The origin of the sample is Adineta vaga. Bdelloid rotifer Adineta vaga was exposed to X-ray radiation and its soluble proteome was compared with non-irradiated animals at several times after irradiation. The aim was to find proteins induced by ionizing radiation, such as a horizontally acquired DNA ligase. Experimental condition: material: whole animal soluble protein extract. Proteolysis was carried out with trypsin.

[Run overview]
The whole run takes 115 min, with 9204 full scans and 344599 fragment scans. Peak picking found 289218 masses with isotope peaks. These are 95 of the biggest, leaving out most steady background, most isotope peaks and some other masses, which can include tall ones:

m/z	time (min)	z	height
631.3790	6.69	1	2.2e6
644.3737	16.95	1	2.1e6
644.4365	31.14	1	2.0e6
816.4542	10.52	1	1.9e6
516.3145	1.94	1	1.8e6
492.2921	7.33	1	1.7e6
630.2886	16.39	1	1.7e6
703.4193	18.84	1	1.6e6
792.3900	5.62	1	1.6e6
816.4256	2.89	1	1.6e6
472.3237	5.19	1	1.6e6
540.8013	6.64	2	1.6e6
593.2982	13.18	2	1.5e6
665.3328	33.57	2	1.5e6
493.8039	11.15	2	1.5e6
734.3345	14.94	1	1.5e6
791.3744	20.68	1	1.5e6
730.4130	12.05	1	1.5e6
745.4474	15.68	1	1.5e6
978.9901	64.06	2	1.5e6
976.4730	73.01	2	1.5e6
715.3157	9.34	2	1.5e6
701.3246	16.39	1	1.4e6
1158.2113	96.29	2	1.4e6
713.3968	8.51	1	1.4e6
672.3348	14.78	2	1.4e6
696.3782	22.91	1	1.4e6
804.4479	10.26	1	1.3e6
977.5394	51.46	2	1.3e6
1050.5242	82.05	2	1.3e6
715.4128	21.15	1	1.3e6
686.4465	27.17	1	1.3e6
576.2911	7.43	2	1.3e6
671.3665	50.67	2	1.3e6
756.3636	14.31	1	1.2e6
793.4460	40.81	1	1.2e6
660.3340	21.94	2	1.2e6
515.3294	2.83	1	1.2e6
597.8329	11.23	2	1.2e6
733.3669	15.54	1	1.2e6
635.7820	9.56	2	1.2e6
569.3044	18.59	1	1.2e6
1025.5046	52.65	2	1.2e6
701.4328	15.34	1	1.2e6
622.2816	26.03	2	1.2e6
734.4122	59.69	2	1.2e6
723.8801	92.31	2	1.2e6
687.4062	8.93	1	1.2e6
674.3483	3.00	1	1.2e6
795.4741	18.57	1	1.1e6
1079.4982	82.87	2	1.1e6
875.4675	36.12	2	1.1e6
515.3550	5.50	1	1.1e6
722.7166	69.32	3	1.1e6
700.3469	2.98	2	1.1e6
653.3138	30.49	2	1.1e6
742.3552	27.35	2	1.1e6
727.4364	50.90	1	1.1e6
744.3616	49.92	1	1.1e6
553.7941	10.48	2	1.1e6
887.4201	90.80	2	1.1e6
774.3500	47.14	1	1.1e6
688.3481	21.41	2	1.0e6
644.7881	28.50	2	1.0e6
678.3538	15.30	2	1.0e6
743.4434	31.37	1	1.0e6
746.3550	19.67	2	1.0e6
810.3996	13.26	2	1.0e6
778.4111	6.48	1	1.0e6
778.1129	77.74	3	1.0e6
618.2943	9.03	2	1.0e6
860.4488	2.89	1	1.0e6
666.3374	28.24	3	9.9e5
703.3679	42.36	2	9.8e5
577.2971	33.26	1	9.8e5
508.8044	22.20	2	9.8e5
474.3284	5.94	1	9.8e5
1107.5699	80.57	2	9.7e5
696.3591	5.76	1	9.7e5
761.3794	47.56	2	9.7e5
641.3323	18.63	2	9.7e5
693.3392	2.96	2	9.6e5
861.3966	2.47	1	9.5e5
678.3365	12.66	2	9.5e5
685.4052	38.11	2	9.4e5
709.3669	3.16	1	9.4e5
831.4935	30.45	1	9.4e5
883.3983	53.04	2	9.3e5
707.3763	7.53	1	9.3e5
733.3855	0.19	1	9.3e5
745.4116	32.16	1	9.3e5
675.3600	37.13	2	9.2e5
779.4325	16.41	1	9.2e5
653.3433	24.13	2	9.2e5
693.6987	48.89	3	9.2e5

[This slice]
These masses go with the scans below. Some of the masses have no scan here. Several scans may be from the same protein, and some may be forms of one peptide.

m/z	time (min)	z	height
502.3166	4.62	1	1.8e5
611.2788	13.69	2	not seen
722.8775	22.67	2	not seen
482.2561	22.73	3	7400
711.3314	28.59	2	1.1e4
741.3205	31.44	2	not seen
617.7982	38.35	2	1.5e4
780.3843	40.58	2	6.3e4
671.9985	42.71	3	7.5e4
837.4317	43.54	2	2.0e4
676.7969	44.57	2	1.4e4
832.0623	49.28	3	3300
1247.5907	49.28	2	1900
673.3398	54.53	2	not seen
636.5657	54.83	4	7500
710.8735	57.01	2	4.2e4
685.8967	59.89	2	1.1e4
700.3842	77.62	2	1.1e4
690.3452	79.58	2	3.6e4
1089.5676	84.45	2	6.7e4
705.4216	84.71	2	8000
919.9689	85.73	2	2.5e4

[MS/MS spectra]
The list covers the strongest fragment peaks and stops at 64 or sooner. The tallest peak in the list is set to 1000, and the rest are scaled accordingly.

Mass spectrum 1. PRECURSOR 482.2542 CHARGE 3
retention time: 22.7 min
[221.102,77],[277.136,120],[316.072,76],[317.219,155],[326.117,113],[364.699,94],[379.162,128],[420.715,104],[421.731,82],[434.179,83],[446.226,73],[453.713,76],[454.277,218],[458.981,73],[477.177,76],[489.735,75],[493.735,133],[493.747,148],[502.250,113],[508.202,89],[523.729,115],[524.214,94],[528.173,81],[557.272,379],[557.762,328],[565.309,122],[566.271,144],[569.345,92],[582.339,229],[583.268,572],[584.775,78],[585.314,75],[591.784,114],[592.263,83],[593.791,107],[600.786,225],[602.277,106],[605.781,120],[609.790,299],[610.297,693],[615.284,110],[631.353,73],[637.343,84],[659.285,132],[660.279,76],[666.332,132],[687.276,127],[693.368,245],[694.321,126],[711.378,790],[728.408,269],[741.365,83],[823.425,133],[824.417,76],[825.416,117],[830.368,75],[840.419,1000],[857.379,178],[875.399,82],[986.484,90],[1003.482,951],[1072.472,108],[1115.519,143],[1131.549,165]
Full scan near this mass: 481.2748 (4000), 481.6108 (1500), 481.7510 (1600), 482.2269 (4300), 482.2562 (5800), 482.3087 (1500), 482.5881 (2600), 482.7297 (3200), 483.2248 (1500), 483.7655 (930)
Interpreted peaks:
y3 317.219
y4 454.277
y5 582.339
y6 711.378
y7 840.419
y7 2+ 420.715
y8 1003.482
y8 2+ 502.250
y9 1131.549
y9 2+ 566.271
y10 2+ 609.790
y11 2+ 666.332
y5-NH3 565.309
y6-H2O 693.368
y8-NH3 2+ 493.735
y9-H2O 2+ 557.272
y9-NH3 2+ 557.762
y10-H2O 2+ 600.786
b10-NH3 2+ 584.775
internal SQY 379.162
internal SQYE 508.202
Best candidate: IISQYEEQHGLK, 99%
From: a variant or close relative of Ribosome biogenesis protein BMS1-like protein (XAT740_LOCUS10656, A0A814DBL2, Adineta ricciae)

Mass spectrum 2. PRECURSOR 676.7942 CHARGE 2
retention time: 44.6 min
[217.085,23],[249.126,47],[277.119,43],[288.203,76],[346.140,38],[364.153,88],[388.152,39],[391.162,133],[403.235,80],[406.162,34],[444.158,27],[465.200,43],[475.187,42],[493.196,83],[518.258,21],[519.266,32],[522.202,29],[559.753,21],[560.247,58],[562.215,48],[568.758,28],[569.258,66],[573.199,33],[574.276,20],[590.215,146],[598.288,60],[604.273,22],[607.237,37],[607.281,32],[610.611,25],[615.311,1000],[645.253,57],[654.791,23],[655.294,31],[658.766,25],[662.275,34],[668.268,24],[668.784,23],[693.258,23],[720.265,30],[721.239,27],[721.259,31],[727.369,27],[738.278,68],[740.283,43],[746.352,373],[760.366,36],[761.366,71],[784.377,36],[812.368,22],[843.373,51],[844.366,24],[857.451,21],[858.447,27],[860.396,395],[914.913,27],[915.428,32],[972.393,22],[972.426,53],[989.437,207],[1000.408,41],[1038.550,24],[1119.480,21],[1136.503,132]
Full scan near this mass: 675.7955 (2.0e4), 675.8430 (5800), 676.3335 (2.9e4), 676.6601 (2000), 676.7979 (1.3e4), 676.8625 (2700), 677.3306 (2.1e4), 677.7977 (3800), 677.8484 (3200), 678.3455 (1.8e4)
Interpreted peaks:
y2 288.203
y3 403.235
y4 518.258
y5 615.311
y6 746.352
y7 860.396
y8 989.437
y9 1136.503
y9 2+ 568.758
b2 217.085
b3 364.153
b4 493.196
b5 607.237
b6 738.278
y5-NH3 598.288
y7-NH3 843.373
y9-NH3 1119.480
y9-H2O 2+ 559.753
y9-NH3 2+ 560.247
b3-H2O 346.140
b4-H2O 475.187
b5-NH3 590.215
b6-H2O 720.265
b6-NH3 721.259
a4 465.200
internal EF-CO 249.126
internal EF 277.119
internal EFE-H2O 388.152
internal FEN 391.162
internal EFE 406.162
internal FENM 522.202
Best candidate: SEFENMPDDVR[Methyl], 50%; SEFENMPDD[Methyl]VR, 35%; other, 15%
From: Ribosome biogenesis protein BMS1-like protein (XAT740_LOCUS10656, A0A814DBL2, Adineta ricciae)

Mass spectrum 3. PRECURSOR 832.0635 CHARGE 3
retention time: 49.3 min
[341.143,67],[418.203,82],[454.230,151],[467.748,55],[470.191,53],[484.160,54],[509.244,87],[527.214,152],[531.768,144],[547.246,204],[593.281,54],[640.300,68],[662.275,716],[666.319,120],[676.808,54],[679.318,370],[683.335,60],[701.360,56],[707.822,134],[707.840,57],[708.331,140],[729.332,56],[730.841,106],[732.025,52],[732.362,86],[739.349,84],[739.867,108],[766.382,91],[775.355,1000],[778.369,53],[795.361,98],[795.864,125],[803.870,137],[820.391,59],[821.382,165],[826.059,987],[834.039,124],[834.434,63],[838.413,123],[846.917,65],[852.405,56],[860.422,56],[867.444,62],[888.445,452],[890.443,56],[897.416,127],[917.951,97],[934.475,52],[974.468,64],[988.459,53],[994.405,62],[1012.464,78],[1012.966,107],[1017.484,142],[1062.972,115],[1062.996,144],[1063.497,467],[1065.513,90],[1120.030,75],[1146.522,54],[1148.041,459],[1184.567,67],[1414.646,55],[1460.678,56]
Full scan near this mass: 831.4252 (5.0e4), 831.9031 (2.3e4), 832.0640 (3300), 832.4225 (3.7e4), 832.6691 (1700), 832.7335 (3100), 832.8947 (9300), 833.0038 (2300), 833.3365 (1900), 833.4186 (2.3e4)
Interpreted peaks:
y3 418.203
y4 547.246
y5 662.275
y6 775.355
y7 888.445
y8 1017.484
y8 2+ 509.244
y9 1146.522
y12 2+ 679.318
y13 1414.646
y13 2+ 707.822
y16 2+ 897.416
y18 2+ 1012.464
y19 2+ 1062.996
y21 2+ 1148.041
b8 838.413
b15 2+ 739.349
b16 2+ 803.870
b17 2+ 860.422
b19 2+ 974.468
y10-H2O 2+ 593.281
b5-NH3 454.230
b7-H2O 683.335
b8-H2O 820.391
b8-NH3 821.382
b9-NH3 934.475
b10-NH3 1063.497
b10-H2O 2+ 531.768
b14-NH3 2+ 666.319
b15-NH3 1460.678
b15-NH3 2+ 730.841
b16-NH3 2+ 795.361
precursor-H2O 3+ 826.059
internal EGPG 341.143
internal PGGEE 470.191
b16-NH3 2+ isotope 795.864
y18 2+ isotope 1012.966
Best candidate: QAGLTTEHIEGPGGEEIIDEENR, 99%
From: Ribosome biogenesis protein BMS1-like protein (XAT740_LOCUS10656, A0A814DBL2, Adineta ricciae)

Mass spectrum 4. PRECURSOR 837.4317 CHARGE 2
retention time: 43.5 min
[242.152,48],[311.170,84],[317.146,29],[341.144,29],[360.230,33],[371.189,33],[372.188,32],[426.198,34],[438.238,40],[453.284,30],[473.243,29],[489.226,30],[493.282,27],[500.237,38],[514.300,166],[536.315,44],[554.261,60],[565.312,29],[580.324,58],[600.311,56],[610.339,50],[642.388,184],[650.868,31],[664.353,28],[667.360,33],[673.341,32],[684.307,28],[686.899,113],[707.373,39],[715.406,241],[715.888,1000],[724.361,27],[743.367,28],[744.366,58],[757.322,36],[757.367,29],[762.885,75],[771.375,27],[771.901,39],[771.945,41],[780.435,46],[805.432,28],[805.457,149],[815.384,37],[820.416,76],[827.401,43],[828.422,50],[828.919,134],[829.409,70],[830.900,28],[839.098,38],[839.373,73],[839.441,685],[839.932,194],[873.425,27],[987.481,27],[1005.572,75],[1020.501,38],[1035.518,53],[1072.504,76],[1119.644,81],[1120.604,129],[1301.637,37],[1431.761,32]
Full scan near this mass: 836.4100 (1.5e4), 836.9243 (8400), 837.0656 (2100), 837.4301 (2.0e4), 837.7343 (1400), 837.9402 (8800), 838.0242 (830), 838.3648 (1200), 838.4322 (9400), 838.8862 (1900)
Interpreted peaks:
y4 514.300
y5 642.388
y6 805.457
y8 1005.572
y9 1120.604
y10 2+ 610.339
y11 2+ 667.360
y12 2+ 715.888
b3 341.144
b5 554.261
y12-NH3 2+ 707.373
y13-NH3 2+ 771.901
precursor-H2O 2+ 828.422
precursor-NH3 2+ 828.919
internal PNV 311.170
internal PNVD 426.198
Best candidate: NEPNVDSLYKPIER, 99%
From: Ribosome biogenesis protein BMS1-like protein (XAT740_LOCUS10656, A0A814DBL2, Adineta ricciae)

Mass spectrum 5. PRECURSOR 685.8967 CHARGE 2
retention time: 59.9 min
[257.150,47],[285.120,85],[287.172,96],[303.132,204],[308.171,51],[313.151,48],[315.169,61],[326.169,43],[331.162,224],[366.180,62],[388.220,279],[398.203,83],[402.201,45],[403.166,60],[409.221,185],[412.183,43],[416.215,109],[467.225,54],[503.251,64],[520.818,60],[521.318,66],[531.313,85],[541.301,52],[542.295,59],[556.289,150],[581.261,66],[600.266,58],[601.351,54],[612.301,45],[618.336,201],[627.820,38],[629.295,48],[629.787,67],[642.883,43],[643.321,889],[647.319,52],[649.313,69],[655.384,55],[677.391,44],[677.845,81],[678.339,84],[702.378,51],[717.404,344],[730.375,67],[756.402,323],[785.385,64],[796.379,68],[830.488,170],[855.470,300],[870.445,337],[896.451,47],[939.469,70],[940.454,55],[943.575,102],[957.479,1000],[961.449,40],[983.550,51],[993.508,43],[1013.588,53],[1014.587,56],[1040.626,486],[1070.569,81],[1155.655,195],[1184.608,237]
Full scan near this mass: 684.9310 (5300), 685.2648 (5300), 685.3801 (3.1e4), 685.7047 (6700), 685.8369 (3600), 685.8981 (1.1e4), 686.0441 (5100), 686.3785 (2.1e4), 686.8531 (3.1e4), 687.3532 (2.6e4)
Interpreted peaks:
y5 618.336
y6 717.404
y7 830.488
y8 943.575
y9 1040.626
y9 2+ 520.818
y10 1155.655
b3 331.162
b5 541.301
b3-H2O 313.151
y9 2+ isotope 521.318
Best candidate: SKDPLIVSLGWR, 99%
From: Ribosome biogenesis protein BMS1-like protein (XAT740_LOCUS10656, A0A814DBL2, Adineta ricciae)
Probably mixed in: TSGGISNISFSFR, 2+, precursor 686.85. Ions: b4 303.132, y3 409.221, b5 416.215, b6 503.251, y4 556.289, y5 643.321, b8 730.375, y6 756.402, y7 870.445, y8 957.479, y9 1070.569, y11 1184.608

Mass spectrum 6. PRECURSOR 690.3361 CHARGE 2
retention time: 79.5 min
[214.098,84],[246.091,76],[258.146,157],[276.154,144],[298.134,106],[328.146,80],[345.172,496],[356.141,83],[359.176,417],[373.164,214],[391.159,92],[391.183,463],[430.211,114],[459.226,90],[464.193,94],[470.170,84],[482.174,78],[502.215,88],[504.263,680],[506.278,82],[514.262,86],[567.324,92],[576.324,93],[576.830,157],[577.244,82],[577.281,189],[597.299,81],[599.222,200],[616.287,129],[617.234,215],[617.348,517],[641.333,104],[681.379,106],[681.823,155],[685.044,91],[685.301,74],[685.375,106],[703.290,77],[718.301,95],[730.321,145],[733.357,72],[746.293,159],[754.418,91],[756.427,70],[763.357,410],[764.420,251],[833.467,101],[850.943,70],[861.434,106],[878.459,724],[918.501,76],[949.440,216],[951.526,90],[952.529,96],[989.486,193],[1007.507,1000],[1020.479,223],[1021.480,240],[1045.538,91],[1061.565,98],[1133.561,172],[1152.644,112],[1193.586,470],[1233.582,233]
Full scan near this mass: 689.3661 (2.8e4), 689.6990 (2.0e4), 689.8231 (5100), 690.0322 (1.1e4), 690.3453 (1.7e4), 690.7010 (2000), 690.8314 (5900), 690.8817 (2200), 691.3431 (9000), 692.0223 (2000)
Interpreted peaks: no ion series assigned
Best candidate: no confident match

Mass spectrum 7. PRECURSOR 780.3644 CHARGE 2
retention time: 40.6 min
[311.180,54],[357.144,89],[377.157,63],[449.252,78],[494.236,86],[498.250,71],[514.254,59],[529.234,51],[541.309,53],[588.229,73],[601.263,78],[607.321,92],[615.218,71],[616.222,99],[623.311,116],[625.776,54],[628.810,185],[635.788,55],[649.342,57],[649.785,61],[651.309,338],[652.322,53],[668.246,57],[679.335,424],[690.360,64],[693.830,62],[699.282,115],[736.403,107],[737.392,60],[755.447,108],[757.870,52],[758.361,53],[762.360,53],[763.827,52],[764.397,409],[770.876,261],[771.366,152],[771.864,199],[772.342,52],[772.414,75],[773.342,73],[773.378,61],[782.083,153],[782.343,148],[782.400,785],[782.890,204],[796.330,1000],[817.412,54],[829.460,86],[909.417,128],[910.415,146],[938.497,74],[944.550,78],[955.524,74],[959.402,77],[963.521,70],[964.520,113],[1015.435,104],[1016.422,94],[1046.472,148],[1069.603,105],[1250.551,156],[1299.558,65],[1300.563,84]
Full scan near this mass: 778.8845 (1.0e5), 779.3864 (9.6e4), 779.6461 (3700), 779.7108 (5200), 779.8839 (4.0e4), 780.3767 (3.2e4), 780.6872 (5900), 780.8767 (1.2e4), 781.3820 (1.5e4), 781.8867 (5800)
Interpreted peaks:
y6 699.282
y7 796.330
y8 909.417
y9 1046.472
y11 2+ 628.810
y12 2+ 679.335
b5 514.254
b6 651.309
b7 764.397
b12 1250.551
b12 2+ 625.776
a7 736.403
precursor-H2O 2+ 771.366
internal TPIH 449.252
precursor-H2O 2+ isotope 771.864
y8 isotope 910.415
Best candidate: SDTPIHIPGC[Carbamidomethyl]GDYK, 99%
From: Ribosome biogenesis protein BMS1-like protein (XAT740_LOCUS10656, A0A814DBL2, Adineta ricciae)

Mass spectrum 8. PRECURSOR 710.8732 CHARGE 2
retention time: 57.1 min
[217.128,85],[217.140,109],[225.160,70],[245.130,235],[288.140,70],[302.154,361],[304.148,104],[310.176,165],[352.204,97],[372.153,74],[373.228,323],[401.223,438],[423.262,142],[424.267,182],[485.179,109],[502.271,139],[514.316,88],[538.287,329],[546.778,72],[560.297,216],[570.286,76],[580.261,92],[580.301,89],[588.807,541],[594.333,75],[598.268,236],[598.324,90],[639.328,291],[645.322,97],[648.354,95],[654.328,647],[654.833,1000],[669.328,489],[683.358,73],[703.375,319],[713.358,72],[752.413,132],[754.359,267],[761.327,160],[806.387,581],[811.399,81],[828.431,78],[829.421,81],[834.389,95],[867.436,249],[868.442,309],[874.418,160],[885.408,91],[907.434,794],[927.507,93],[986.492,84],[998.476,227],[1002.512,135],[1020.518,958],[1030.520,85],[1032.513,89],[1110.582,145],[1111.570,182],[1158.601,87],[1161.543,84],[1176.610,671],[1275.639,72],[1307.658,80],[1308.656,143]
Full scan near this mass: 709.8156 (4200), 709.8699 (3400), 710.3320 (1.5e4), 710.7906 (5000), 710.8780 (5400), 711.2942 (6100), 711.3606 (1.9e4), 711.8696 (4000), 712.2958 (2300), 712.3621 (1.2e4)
Interpreted peaks:
y2 310.176
y3 423.262
y4 538.287
y5 669.328
y6 806.387
y7 907.434
y8 1020.518
y9 2+ 560.297
y10 1176.610
y10 2+ 588.807
y11 1307.658
y11 2+ 654.328
b2 245.130
b3 302.154
b4 401.223
b7 752.413
b9 998.476
b10 1111.570
y8-H2O 1002.512
y10-H2O 1158.601
y10-NH3 2+ 580.301
y11-H2O 2+ 645.322
a2 217.140
a4 373.228
internal MGV 288.140
internal THMD 485.179
y11 2+ isotope 654.833
Best candidate: IMGVLTHMDLYK, 99%
From: Ribosome biogenesis protein BMS1-like protein (XAT740_LOCUS10656, A0A814DBL2, Adineta ricciae)

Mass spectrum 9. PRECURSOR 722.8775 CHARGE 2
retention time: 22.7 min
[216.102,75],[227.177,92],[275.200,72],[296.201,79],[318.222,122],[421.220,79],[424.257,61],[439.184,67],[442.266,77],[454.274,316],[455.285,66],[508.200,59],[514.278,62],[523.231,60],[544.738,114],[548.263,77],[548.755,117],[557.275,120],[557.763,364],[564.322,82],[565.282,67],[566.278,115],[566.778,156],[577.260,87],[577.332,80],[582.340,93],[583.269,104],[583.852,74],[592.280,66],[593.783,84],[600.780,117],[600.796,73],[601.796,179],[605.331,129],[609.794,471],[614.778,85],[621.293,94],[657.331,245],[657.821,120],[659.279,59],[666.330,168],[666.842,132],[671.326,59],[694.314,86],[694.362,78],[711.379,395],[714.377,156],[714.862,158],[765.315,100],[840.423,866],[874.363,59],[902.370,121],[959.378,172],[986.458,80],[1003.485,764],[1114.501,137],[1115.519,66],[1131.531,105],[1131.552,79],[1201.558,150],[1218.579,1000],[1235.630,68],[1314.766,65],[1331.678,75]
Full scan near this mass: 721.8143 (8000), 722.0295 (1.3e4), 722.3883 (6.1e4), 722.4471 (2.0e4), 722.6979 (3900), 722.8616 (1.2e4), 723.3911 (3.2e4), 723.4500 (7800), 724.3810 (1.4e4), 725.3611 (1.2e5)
The same neutral mass as scan 1, in a different charge state and at about the same time. The peaks in common include that scan's y5, y6, y7, y8, y9, y9 2+, y10 2+ and y11 2+.
Interpreted peaks:
y4 454.274
y5 582.340
y6 711.379
y7 840.423
y8 1003.485
y9 1131.552
y9 2+ 566.278
y10 1218.579
y10 2+ 609.794
y11 1331.678
y11 2+ 666.330
b2 227.177
b4 442.266
b5 605.331
y6-NH3 694.362
y8-NH3 986.458
y9-NH3 1114.501
y9-H2O 2+ 557.275
y9-NH3 2+ 557.763
y10-NH3 1201.558
y10-H2O 2+ 600.780
y11-H2O 2+ 657.331
y11-NH3 2+ 657.821
b3-H2O 296.201
b4-H2O 424.257
a5 577.332
y9 2+ isotope 566.778
Best candidate: IISQYEEQHGLK, 99%
From: a variant or close relative of Ribosome biogenesis protein BMS1-like protein (XAT740_LOCUS10656, A0A814DBL2, Adineta ricciae)

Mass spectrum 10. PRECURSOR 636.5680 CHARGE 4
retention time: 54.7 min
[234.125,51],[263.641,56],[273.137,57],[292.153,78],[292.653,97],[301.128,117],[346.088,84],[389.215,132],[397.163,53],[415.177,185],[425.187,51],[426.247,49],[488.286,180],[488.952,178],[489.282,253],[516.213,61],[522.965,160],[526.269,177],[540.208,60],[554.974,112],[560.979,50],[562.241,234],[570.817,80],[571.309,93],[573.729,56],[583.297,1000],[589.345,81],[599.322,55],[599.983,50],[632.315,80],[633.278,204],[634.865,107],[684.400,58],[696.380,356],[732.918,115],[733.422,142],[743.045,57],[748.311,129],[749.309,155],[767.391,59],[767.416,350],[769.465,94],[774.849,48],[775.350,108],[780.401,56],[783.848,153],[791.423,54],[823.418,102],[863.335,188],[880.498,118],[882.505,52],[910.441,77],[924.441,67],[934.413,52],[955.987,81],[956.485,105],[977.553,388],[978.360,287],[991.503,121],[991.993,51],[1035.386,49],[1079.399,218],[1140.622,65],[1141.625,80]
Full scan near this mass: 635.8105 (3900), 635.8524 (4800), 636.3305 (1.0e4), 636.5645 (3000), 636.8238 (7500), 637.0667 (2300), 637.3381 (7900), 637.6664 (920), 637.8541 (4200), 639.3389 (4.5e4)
Interpreted peaks:
y3 389.215
y4 526.269
y4 2+ 263.641
y5 583.297
y5 2+ 292.153
y6 696.380
y7 767.416
y8 880.498
y9 977.553
y9 2+ 489.282
y10 1140.622
y10 2+ 570.817
y11 2+ 634.865
y12 2+ 684.400
y13 2+ 732.918
y13 3+ 488.952
y15 3+ 560.979
y16 3+ 599.322
y17 2+ 955.987
y18 2+ 991.503
b2 301.128
b3 415.177
b4 562.241
b5 633.278
b6 748.311
b7 863.335
b8 978.360
b9 1079.399
b9 2+ 540.208
b13 2+ 783.848
b16 2+ 924.441
b3-H2O 397.163
b13-H2O 2+ 774.849
a2 273.137
precursor-NH3 4+ 632.315
internal DDD 346.088
internal PVKY 488.286
internal PLAIGH 589.345
y13 2+ isotope 733.422
y17 2+ isotope 956.485
y10 isotope 1141.625
Best candidate: HYNFADDDTPVKYPLAIGHVDR, 99%
From: Ribosome biogenesis protein BMS1-like protein (XAT740_LOCUS10656, A0A814DBL2, Adineta ricciae)

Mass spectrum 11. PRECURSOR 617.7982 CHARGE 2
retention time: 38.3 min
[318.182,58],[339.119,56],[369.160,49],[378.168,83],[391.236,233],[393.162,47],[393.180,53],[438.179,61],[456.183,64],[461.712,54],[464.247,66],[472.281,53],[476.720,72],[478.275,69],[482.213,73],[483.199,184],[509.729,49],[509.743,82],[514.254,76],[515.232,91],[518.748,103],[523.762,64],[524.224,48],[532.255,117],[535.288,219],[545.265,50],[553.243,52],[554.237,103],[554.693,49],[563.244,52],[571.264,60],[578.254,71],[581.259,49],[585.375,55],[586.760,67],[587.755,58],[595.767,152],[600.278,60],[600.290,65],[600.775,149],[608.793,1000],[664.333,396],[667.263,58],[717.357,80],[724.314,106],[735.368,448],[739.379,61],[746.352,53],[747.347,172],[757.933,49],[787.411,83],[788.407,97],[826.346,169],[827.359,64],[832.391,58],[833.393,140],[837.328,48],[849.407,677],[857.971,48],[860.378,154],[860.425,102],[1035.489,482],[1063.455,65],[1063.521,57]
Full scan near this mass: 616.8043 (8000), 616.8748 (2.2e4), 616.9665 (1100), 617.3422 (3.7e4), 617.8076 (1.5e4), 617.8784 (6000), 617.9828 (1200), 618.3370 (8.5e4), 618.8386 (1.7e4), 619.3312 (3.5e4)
Interpreted peaks:
y3 391.236
y4 478.275
y5 535.288
y6 664.333
y7 735.368
y8 849.407
y9 1035.489
b5 571.264
y7-H2O 717.357
y8-NH3 832.391
y9-NH3 2+ 509.729
y10-NH3 2+ 545.265
b3-NH3 369.160
b4-H2O 482.213
b4-NH3 483.199
b5-NH3 554.237
b8-H2O 826.346
precursor-H2O 2+ 608.793
Best candidate: QAWNAEGSPFK, 99%
From: Ribosome biogenesis protein BMS1-like protein (XAT740_LOCUS10656, A0A814DBL2, Adineta ricciae)

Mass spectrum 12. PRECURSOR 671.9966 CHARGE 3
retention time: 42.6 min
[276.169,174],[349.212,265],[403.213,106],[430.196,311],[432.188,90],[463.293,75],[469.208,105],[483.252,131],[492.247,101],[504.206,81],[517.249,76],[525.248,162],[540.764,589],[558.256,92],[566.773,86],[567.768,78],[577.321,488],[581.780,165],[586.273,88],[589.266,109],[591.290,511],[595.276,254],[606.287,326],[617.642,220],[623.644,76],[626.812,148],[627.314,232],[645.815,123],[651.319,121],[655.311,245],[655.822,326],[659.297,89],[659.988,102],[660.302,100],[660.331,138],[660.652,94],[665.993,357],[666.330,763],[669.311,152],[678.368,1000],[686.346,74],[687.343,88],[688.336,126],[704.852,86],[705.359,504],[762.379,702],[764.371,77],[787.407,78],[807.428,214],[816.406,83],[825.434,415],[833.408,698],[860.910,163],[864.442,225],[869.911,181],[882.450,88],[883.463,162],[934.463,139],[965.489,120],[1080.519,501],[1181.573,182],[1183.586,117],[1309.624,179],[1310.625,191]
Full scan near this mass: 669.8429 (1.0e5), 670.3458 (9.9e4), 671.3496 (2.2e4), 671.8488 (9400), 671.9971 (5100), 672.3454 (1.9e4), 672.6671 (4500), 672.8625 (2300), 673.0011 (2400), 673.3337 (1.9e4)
Interpreted peaks: no ion series assigned
Best candidate: unassigned

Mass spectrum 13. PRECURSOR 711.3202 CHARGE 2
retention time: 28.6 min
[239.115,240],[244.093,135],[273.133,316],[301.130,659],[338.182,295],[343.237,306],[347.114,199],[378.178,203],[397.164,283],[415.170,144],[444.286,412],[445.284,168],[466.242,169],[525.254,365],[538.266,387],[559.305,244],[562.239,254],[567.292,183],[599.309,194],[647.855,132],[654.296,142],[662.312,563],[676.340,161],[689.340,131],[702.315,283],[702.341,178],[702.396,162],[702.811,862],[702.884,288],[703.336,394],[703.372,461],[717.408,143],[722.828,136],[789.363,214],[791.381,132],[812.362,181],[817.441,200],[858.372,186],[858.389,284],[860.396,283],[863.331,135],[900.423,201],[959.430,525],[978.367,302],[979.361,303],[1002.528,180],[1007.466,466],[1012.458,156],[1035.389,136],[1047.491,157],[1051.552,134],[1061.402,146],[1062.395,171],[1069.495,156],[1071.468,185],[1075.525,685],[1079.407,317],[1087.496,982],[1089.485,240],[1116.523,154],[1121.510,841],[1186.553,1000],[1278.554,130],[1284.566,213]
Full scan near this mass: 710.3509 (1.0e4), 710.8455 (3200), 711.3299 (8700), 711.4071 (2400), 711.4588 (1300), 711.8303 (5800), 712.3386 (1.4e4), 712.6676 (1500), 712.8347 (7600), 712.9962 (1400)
Against scan 10, this peptide measures about 1121.62 Da lighter. Recurring here: that scan's b2, b3, b4, b7, b8 and b9.
Interpreted peaks:
y3 343.237
y4 444.286
y5 559.305
y7 789.363
y8 860.396
y9 1007.466
y10 1121.510
y11 1284.566
b2 301.130
b3 415.170
b4 562.239
b7 863.331
b8 978.367
b9 1079.407
b3-H2O 397.164
b9-H2O 1061.402
b9-NH3 1062.395
a2 273.133
precursor-H2O 2+ 702.315
precursor-NH3 2+ 702.811
Best candidate: HYNFADDDTPVK, 99%
From: Ribosome biogenesis protein BMS1-like protein (XAT740_LOCUS10656, A0A814DBL2, Adineta ricciae)

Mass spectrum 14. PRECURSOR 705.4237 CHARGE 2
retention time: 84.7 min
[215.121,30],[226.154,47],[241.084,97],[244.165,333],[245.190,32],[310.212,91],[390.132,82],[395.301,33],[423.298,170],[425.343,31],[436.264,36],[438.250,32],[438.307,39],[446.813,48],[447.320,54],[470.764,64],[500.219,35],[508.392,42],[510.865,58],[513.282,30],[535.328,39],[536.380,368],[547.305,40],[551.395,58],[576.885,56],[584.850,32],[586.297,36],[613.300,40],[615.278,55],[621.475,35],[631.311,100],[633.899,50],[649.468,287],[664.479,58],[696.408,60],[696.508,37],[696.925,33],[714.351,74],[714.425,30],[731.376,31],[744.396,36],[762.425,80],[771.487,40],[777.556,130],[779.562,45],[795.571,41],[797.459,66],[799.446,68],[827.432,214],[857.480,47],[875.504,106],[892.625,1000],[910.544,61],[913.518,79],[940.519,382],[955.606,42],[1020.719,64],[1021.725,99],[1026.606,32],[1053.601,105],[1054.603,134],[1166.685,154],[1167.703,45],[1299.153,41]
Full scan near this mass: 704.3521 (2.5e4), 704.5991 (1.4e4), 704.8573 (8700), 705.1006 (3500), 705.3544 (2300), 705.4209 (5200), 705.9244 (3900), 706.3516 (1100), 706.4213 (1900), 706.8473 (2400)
Interpreted peaks:
y2 244.165
y6 696.508
y7 795.571
y8 892.625
y8 2+ 446.813
y9 1020.719
y9 2+ 510.865
y11 2+ 633.899
b3 390.132
b5 615.278
b6 714.351
b7 827.432
b8 940.519
b8 2+ 470.764
b9 1053.601
b10 1166.685
y2-H2O 226.154
y8-NH3 2+ 438.307
b2-H2O 241.084
b4-H2O 500.219
internal PVL 310.212
internal PVLL 423.298
internal PVLLL 536.380
internal PVLLLL 649.468
b9 isotope 1054.603
Best candidate: [Acetyl]-TDMKPVLLLLPK, 99%
From: Uncharacterized protein (EDS130_LOCUS38385, A0A814N0D9, Adineta ricciae)

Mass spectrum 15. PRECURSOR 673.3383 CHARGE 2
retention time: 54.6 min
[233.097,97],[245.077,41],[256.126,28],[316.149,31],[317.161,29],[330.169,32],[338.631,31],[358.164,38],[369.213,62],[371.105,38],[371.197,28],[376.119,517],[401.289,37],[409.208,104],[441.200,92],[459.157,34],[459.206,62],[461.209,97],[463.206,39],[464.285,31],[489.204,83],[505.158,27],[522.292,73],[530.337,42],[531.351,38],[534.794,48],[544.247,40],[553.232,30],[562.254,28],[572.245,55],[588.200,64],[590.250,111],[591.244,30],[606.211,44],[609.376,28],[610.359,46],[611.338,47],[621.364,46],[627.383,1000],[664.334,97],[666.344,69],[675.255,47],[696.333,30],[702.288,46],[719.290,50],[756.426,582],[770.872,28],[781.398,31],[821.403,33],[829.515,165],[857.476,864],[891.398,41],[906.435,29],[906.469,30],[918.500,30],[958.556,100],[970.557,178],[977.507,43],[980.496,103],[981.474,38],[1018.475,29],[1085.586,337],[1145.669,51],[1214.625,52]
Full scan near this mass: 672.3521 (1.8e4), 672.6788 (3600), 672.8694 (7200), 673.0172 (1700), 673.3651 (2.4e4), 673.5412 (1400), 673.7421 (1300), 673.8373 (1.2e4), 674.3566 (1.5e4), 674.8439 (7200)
Interpreted peaks:
y3 401.289
y4 530.337
y5 627.383
y6 756.426
y7 857.476
y8 970.557
y9 1085.586
y10 1214.625
b3 376.119
b4 489.204
b5 590.250
b6 719.290
y5-H2O 609.376
y5-NH3 610.359
b5-H2O 572.245
a2 233.097
a4 461.209
a5 562.254
precursor-H2O 2+ 664.334
internal ED 245.077
internal DLT 330.169
internal EDL 358.164
internal EDLT 459.206
Best candidate: MEDLTEPELIR, 99%
From: Ribosome biogenesis protein BMS1-like protein (XAT740_LOCUS10656, A0A814DBL2, Adineta ricciae)

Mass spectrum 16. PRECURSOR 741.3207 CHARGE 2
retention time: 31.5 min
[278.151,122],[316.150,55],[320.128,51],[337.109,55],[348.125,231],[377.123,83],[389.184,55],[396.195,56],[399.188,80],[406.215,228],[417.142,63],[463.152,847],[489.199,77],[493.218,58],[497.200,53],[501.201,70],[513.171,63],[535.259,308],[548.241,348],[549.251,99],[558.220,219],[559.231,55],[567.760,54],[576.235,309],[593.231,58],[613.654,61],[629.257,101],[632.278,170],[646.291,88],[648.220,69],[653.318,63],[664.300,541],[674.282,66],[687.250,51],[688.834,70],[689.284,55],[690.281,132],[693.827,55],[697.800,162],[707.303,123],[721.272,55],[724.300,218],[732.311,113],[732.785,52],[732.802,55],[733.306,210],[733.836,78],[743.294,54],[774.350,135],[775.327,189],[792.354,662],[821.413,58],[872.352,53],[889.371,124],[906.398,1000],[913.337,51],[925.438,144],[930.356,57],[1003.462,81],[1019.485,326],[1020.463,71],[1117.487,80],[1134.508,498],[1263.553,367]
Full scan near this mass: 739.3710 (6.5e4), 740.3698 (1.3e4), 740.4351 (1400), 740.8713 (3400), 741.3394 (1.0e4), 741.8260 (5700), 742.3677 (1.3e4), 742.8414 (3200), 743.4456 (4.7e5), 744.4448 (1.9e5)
Interpreted peaks:
y2 278.151
y3 406.215
y4 535.259
y5 664.300
y6 792.354
y7 906.398
y8 1019.485
y9 1134.508
y9 2+ 567.760
y10 1263.553
y10 2+ 632.278
y11 2+ 697.800
b3 348.125
b4 463.152
b5 576.235
b6 690.281
y3-NH3 389.184
y5-H2O 646.291
y6-H2O 774.350
y6-NH3 775.327
y7-NH3 889.371
y9-NH3 1117.487
y11-NH3 2+ 689.284
b5-H2O 558.220
b8-NH3 930.356
a3 320.128
a5 548.241
precursor-H2O 2+ 732.311
precursor-NH3 2+ 732.802
internal MEDL 489.199
Best candidate: SMEDLNQEEQMK, 99%
From: Ribosome biogenesis protein BMS1-like protein (XAT740_LOCUS10656, A0A814DBL2, Adineta ricciae)

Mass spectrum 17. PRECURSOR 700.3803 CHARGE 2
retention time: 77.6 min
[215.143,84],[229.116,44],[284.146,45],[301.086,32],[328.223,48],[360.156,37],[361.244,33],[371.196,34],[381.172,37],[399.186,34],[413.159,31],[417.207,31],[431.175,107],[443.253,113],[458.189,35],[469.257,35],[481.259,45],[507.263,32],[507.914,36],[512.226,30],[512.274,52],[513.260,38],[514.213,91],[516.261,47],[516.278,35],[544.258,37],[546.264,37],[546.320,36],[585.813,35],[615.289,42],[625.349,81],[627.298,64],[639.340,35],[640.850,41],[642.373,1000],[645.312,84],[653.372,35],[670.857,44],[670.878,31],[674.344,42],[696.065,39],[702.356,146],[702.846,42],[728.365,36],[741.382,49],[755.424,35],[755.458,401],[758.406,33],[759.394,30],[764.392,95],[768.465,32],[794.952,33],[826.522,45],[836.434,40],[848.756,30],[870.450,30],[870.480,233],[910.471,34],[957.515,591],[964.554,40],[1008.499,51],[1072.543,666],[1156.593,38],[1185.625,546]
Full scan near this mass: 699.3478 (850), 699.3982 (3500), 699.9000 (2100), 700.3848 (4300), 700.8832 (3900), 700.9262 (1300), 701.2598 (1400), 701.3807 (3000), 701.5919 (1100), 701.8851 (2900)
Interpreted peaks:
y5 642.373
y6 755.458
y7 870.480
y8 957.515
y9 1072.543
y10 1185.625
b2 215.143
b3 328.223
b4 443.253
b6 645.312
y5-NH3 625.349
y11-H2O 2+ 640.850
b5-H2O 512.274
b6-H2O 627.298
internal ID 229.116
internal IDSD 431.175
Best candidate: TIIDSDLPWAIR, 99%
From: a variant or close relative of Ribosome biogenesis protein BMS1-like protein (XAT740_LOCUS10656, A0A814DBL2, Adineta ricciae)

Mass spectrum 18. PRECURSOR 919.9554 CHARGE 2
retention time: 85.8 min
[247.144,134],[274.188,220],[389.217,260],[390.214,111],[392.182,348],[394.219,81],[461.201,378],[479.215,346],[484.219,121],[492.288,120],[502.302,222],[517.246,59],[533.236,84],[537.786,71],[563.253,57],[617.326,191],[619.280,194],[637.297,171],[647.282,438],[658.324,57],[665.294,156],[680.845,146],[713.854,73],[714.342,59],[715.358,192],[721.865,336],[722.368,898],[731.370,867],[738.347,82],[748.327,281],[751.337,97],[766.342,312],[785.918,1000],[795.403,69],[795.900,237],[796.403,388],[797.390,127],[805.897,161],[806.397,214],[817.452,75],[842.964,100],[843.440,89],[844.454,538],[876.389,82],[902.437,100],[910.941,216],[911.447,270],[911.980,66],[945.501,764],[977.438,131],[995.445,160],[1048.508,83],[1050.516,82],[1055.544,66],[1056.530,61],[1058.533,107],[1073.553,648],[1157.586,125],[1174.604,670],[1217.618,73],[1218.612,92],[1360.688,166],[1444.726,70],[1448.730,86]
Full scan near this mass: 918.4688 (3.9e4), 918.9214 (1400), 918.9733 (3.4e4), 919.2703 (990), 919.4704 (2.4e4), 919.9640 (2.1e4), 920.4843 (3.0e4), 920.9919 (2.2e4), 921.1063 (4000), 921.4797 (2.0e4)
Interpreted peaks:
y2 274.188
y3 389.217
y4 502.302
y6 731.370
y7 844.454
y8 945.501
y9 1073.553
y10 1174.604
y11 1360.688
y11 2+ 680.845
y13 2+ 805.897
b3 392.182
b4 479.215
b5 665.294
b6 766.342
b8 995.445
y6-NH3 714.342
y9-H2O 1055.544
y9-NH3 1056.530
y10-NH3 1157.586
y12-H2O 2+ 715.358
y13-NH3 2+ 797.390
b4-H2O 461.201
b5-H2O 647.282
b6-H2O 748.327
b7-H2O 876.389
b8-H2O 977.438
a5 637.297
a6 738.347
precursor-H2O 2+ 910.941
y13 2+ isotope 806.397
precursor-H2O 2+ isotope 911.447
Best candidate: DLYSWTQTIGD[Carbamidomethyl]IDVR, 60%; other, 40%
From: Ribosome biogenesis protein BMS1-like protein (XAT740_LOCUS10656, A0A814DBL2, Adineta ricciae), if the peptide is right

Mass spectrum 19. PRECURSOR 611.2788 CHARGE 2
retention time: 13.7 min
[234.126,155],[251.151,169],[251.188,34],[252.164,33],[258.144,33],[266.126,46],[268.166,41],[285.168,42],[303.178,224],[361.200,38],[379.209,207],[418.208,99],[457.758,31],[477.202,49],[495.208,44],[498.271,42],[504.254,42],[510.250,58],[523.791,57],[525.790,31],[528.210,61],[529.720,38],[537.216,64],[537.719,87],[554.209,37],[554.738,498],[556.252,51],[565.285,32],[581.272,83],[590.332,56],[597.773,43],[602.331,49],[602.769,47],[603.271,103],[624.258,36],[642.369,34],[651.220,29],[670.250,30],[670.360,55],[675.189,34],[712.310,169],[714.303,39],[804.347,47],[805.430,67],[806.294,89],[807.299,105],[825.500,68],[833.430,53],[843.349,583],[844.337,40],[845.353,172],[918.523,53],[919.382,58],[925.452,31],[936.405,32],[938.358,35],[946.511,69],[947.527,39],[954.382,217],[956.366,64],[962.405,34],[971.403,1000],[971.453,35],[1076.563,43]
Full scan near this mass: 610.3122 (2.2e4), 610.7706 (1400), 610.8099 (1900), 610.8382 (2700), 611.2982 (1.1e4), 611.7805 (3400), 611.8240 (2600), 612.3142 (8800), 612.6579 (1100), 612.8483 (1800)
Interpreted peaks:
y2 303.178
y3 418.208
y4 581.272
y5 712.310
y6 843.349
y7 971.403
y8 2+ 554.738
b2 251.151
b3 379.209
b4 510.250
b6 804.347
b7 919.382
y2-H2O 285.168
y7-NH3 954.382
y7-H2O 2+ 477.202
b3-H2O 361.200
b5-NH3 624.258
precursor-NH3 2+ 602.769
internal HQ 266.126
internal HQMM 528.210
internal QMMY 554.209
Best candidate: IHQMMYDQR, 99%
From: Ribosome biogenesis protein BMS1-like protein (XAT740_LOCUS10656, A0A814DBL2, Adineta ricciae)

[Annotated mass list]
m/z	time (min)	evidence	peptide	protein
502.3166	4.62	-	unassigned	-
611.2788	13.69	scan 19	IHQMMYDQR	Ribosome biogenesis protein BMS1-like protein (A0A814DBL2)
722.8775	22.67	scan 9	IISQYEEQHGLK	a variant or close relative of Ribosome biogenesis protein BMS1-like protein (A0A814DBL2)
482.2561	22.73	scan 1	IISQYEEQHGLK	a variant or close relative of Ribosome biogenesis protein BMS1-like protein (A0A814DBL2)
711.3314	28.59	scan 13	HYNFADDDTPVK	Ribosome biogenesis protein BMS1-like protein (A0A814DBL2)
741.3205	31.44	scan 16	SMEDLNQEEQMK	Ribosome biogenesis protein BMS1-like protein (A0A814DBL2)
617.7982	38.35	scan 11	QAWNAEGSPFK	Ribosome biogenesis protein BMS1-like protein (A0A814DBL2)
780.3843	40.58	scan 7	SDTPIHIPGC[Carbamidomethyl]GDYK	Ribosome biogenesis protein BMS1-like protein (A0A814DBL2)
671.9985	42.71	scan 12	unassigned	-
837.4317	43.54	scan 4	NEPNVDSLYKPIER	Ribosome biogenesis protein BMS1-like protein (A0A814DBL2)
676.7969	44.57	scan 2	SEFENMPDDVR[Methyl] (site uncertain)	Ribosome biogenesis protein BMS1-like protein (A0A814DBL2)
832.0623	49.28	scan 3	QAGLTTEHIEGPGGEEIIDEENR	Ribosome biogenesis protein BMS1-like protein (A0A814DBL2)
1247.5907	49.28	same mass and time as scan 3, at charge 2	QAGLTTEHIEGPGGEEIIDEENR	Ribosome biogenesis protein BMS1-like protein (A0A814DBL2)
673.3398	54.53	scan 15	MEDLTEPELIR	Ribosome biogenesis protein BMS1-like protein (A0A814DBL2)
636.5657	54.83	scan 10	HYNFADDDTPVKYPLAIGHVDR	Ribosome biogenesis protein BMS1-like protein (A0A814DBL2)
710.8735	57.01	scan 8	IMGVLTHMDLYK	Ribosome biogenesis protein BMS1-like protein (A0A814DBL2)
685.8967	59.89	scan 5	SKDPLIVSLGWR	Ribosome biogenesis protein BMS1-like protein (A0A814DBL2)
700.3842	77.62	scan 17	TIIDSDLPWAIR	a variant or close relative of Ribosome biogenesis protein BMS1-like protein (A0A814DBL2)
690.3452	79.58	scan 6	unassigned	-
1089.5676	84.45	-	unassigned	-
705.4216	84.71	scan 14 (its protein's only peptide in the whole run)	[Acetyl]-TDMKPVLLLLPK	Uncharacterized protein (A0A814N0D9) (rests on one peptide)
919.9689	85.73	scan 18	DLYSWTQTIGD[Carbamidomethyl]IDVR (uncertain)	Ribosome biogenesis protein BMS1-like protein (A0A814DBL2), if the peptide is right

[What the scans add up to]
- Scans 1, 2, 3, 4, 5, 7, 8, 9, 10, 11, 13, 15, 16, 17 and 19: 14 peptides of Ribosome biogenesis protein BMS1-like protein (XAT740_LOCUS10656, A0A814DBL2, Adineta ricciae) or of its close relatives. Scan 18 may belong here too.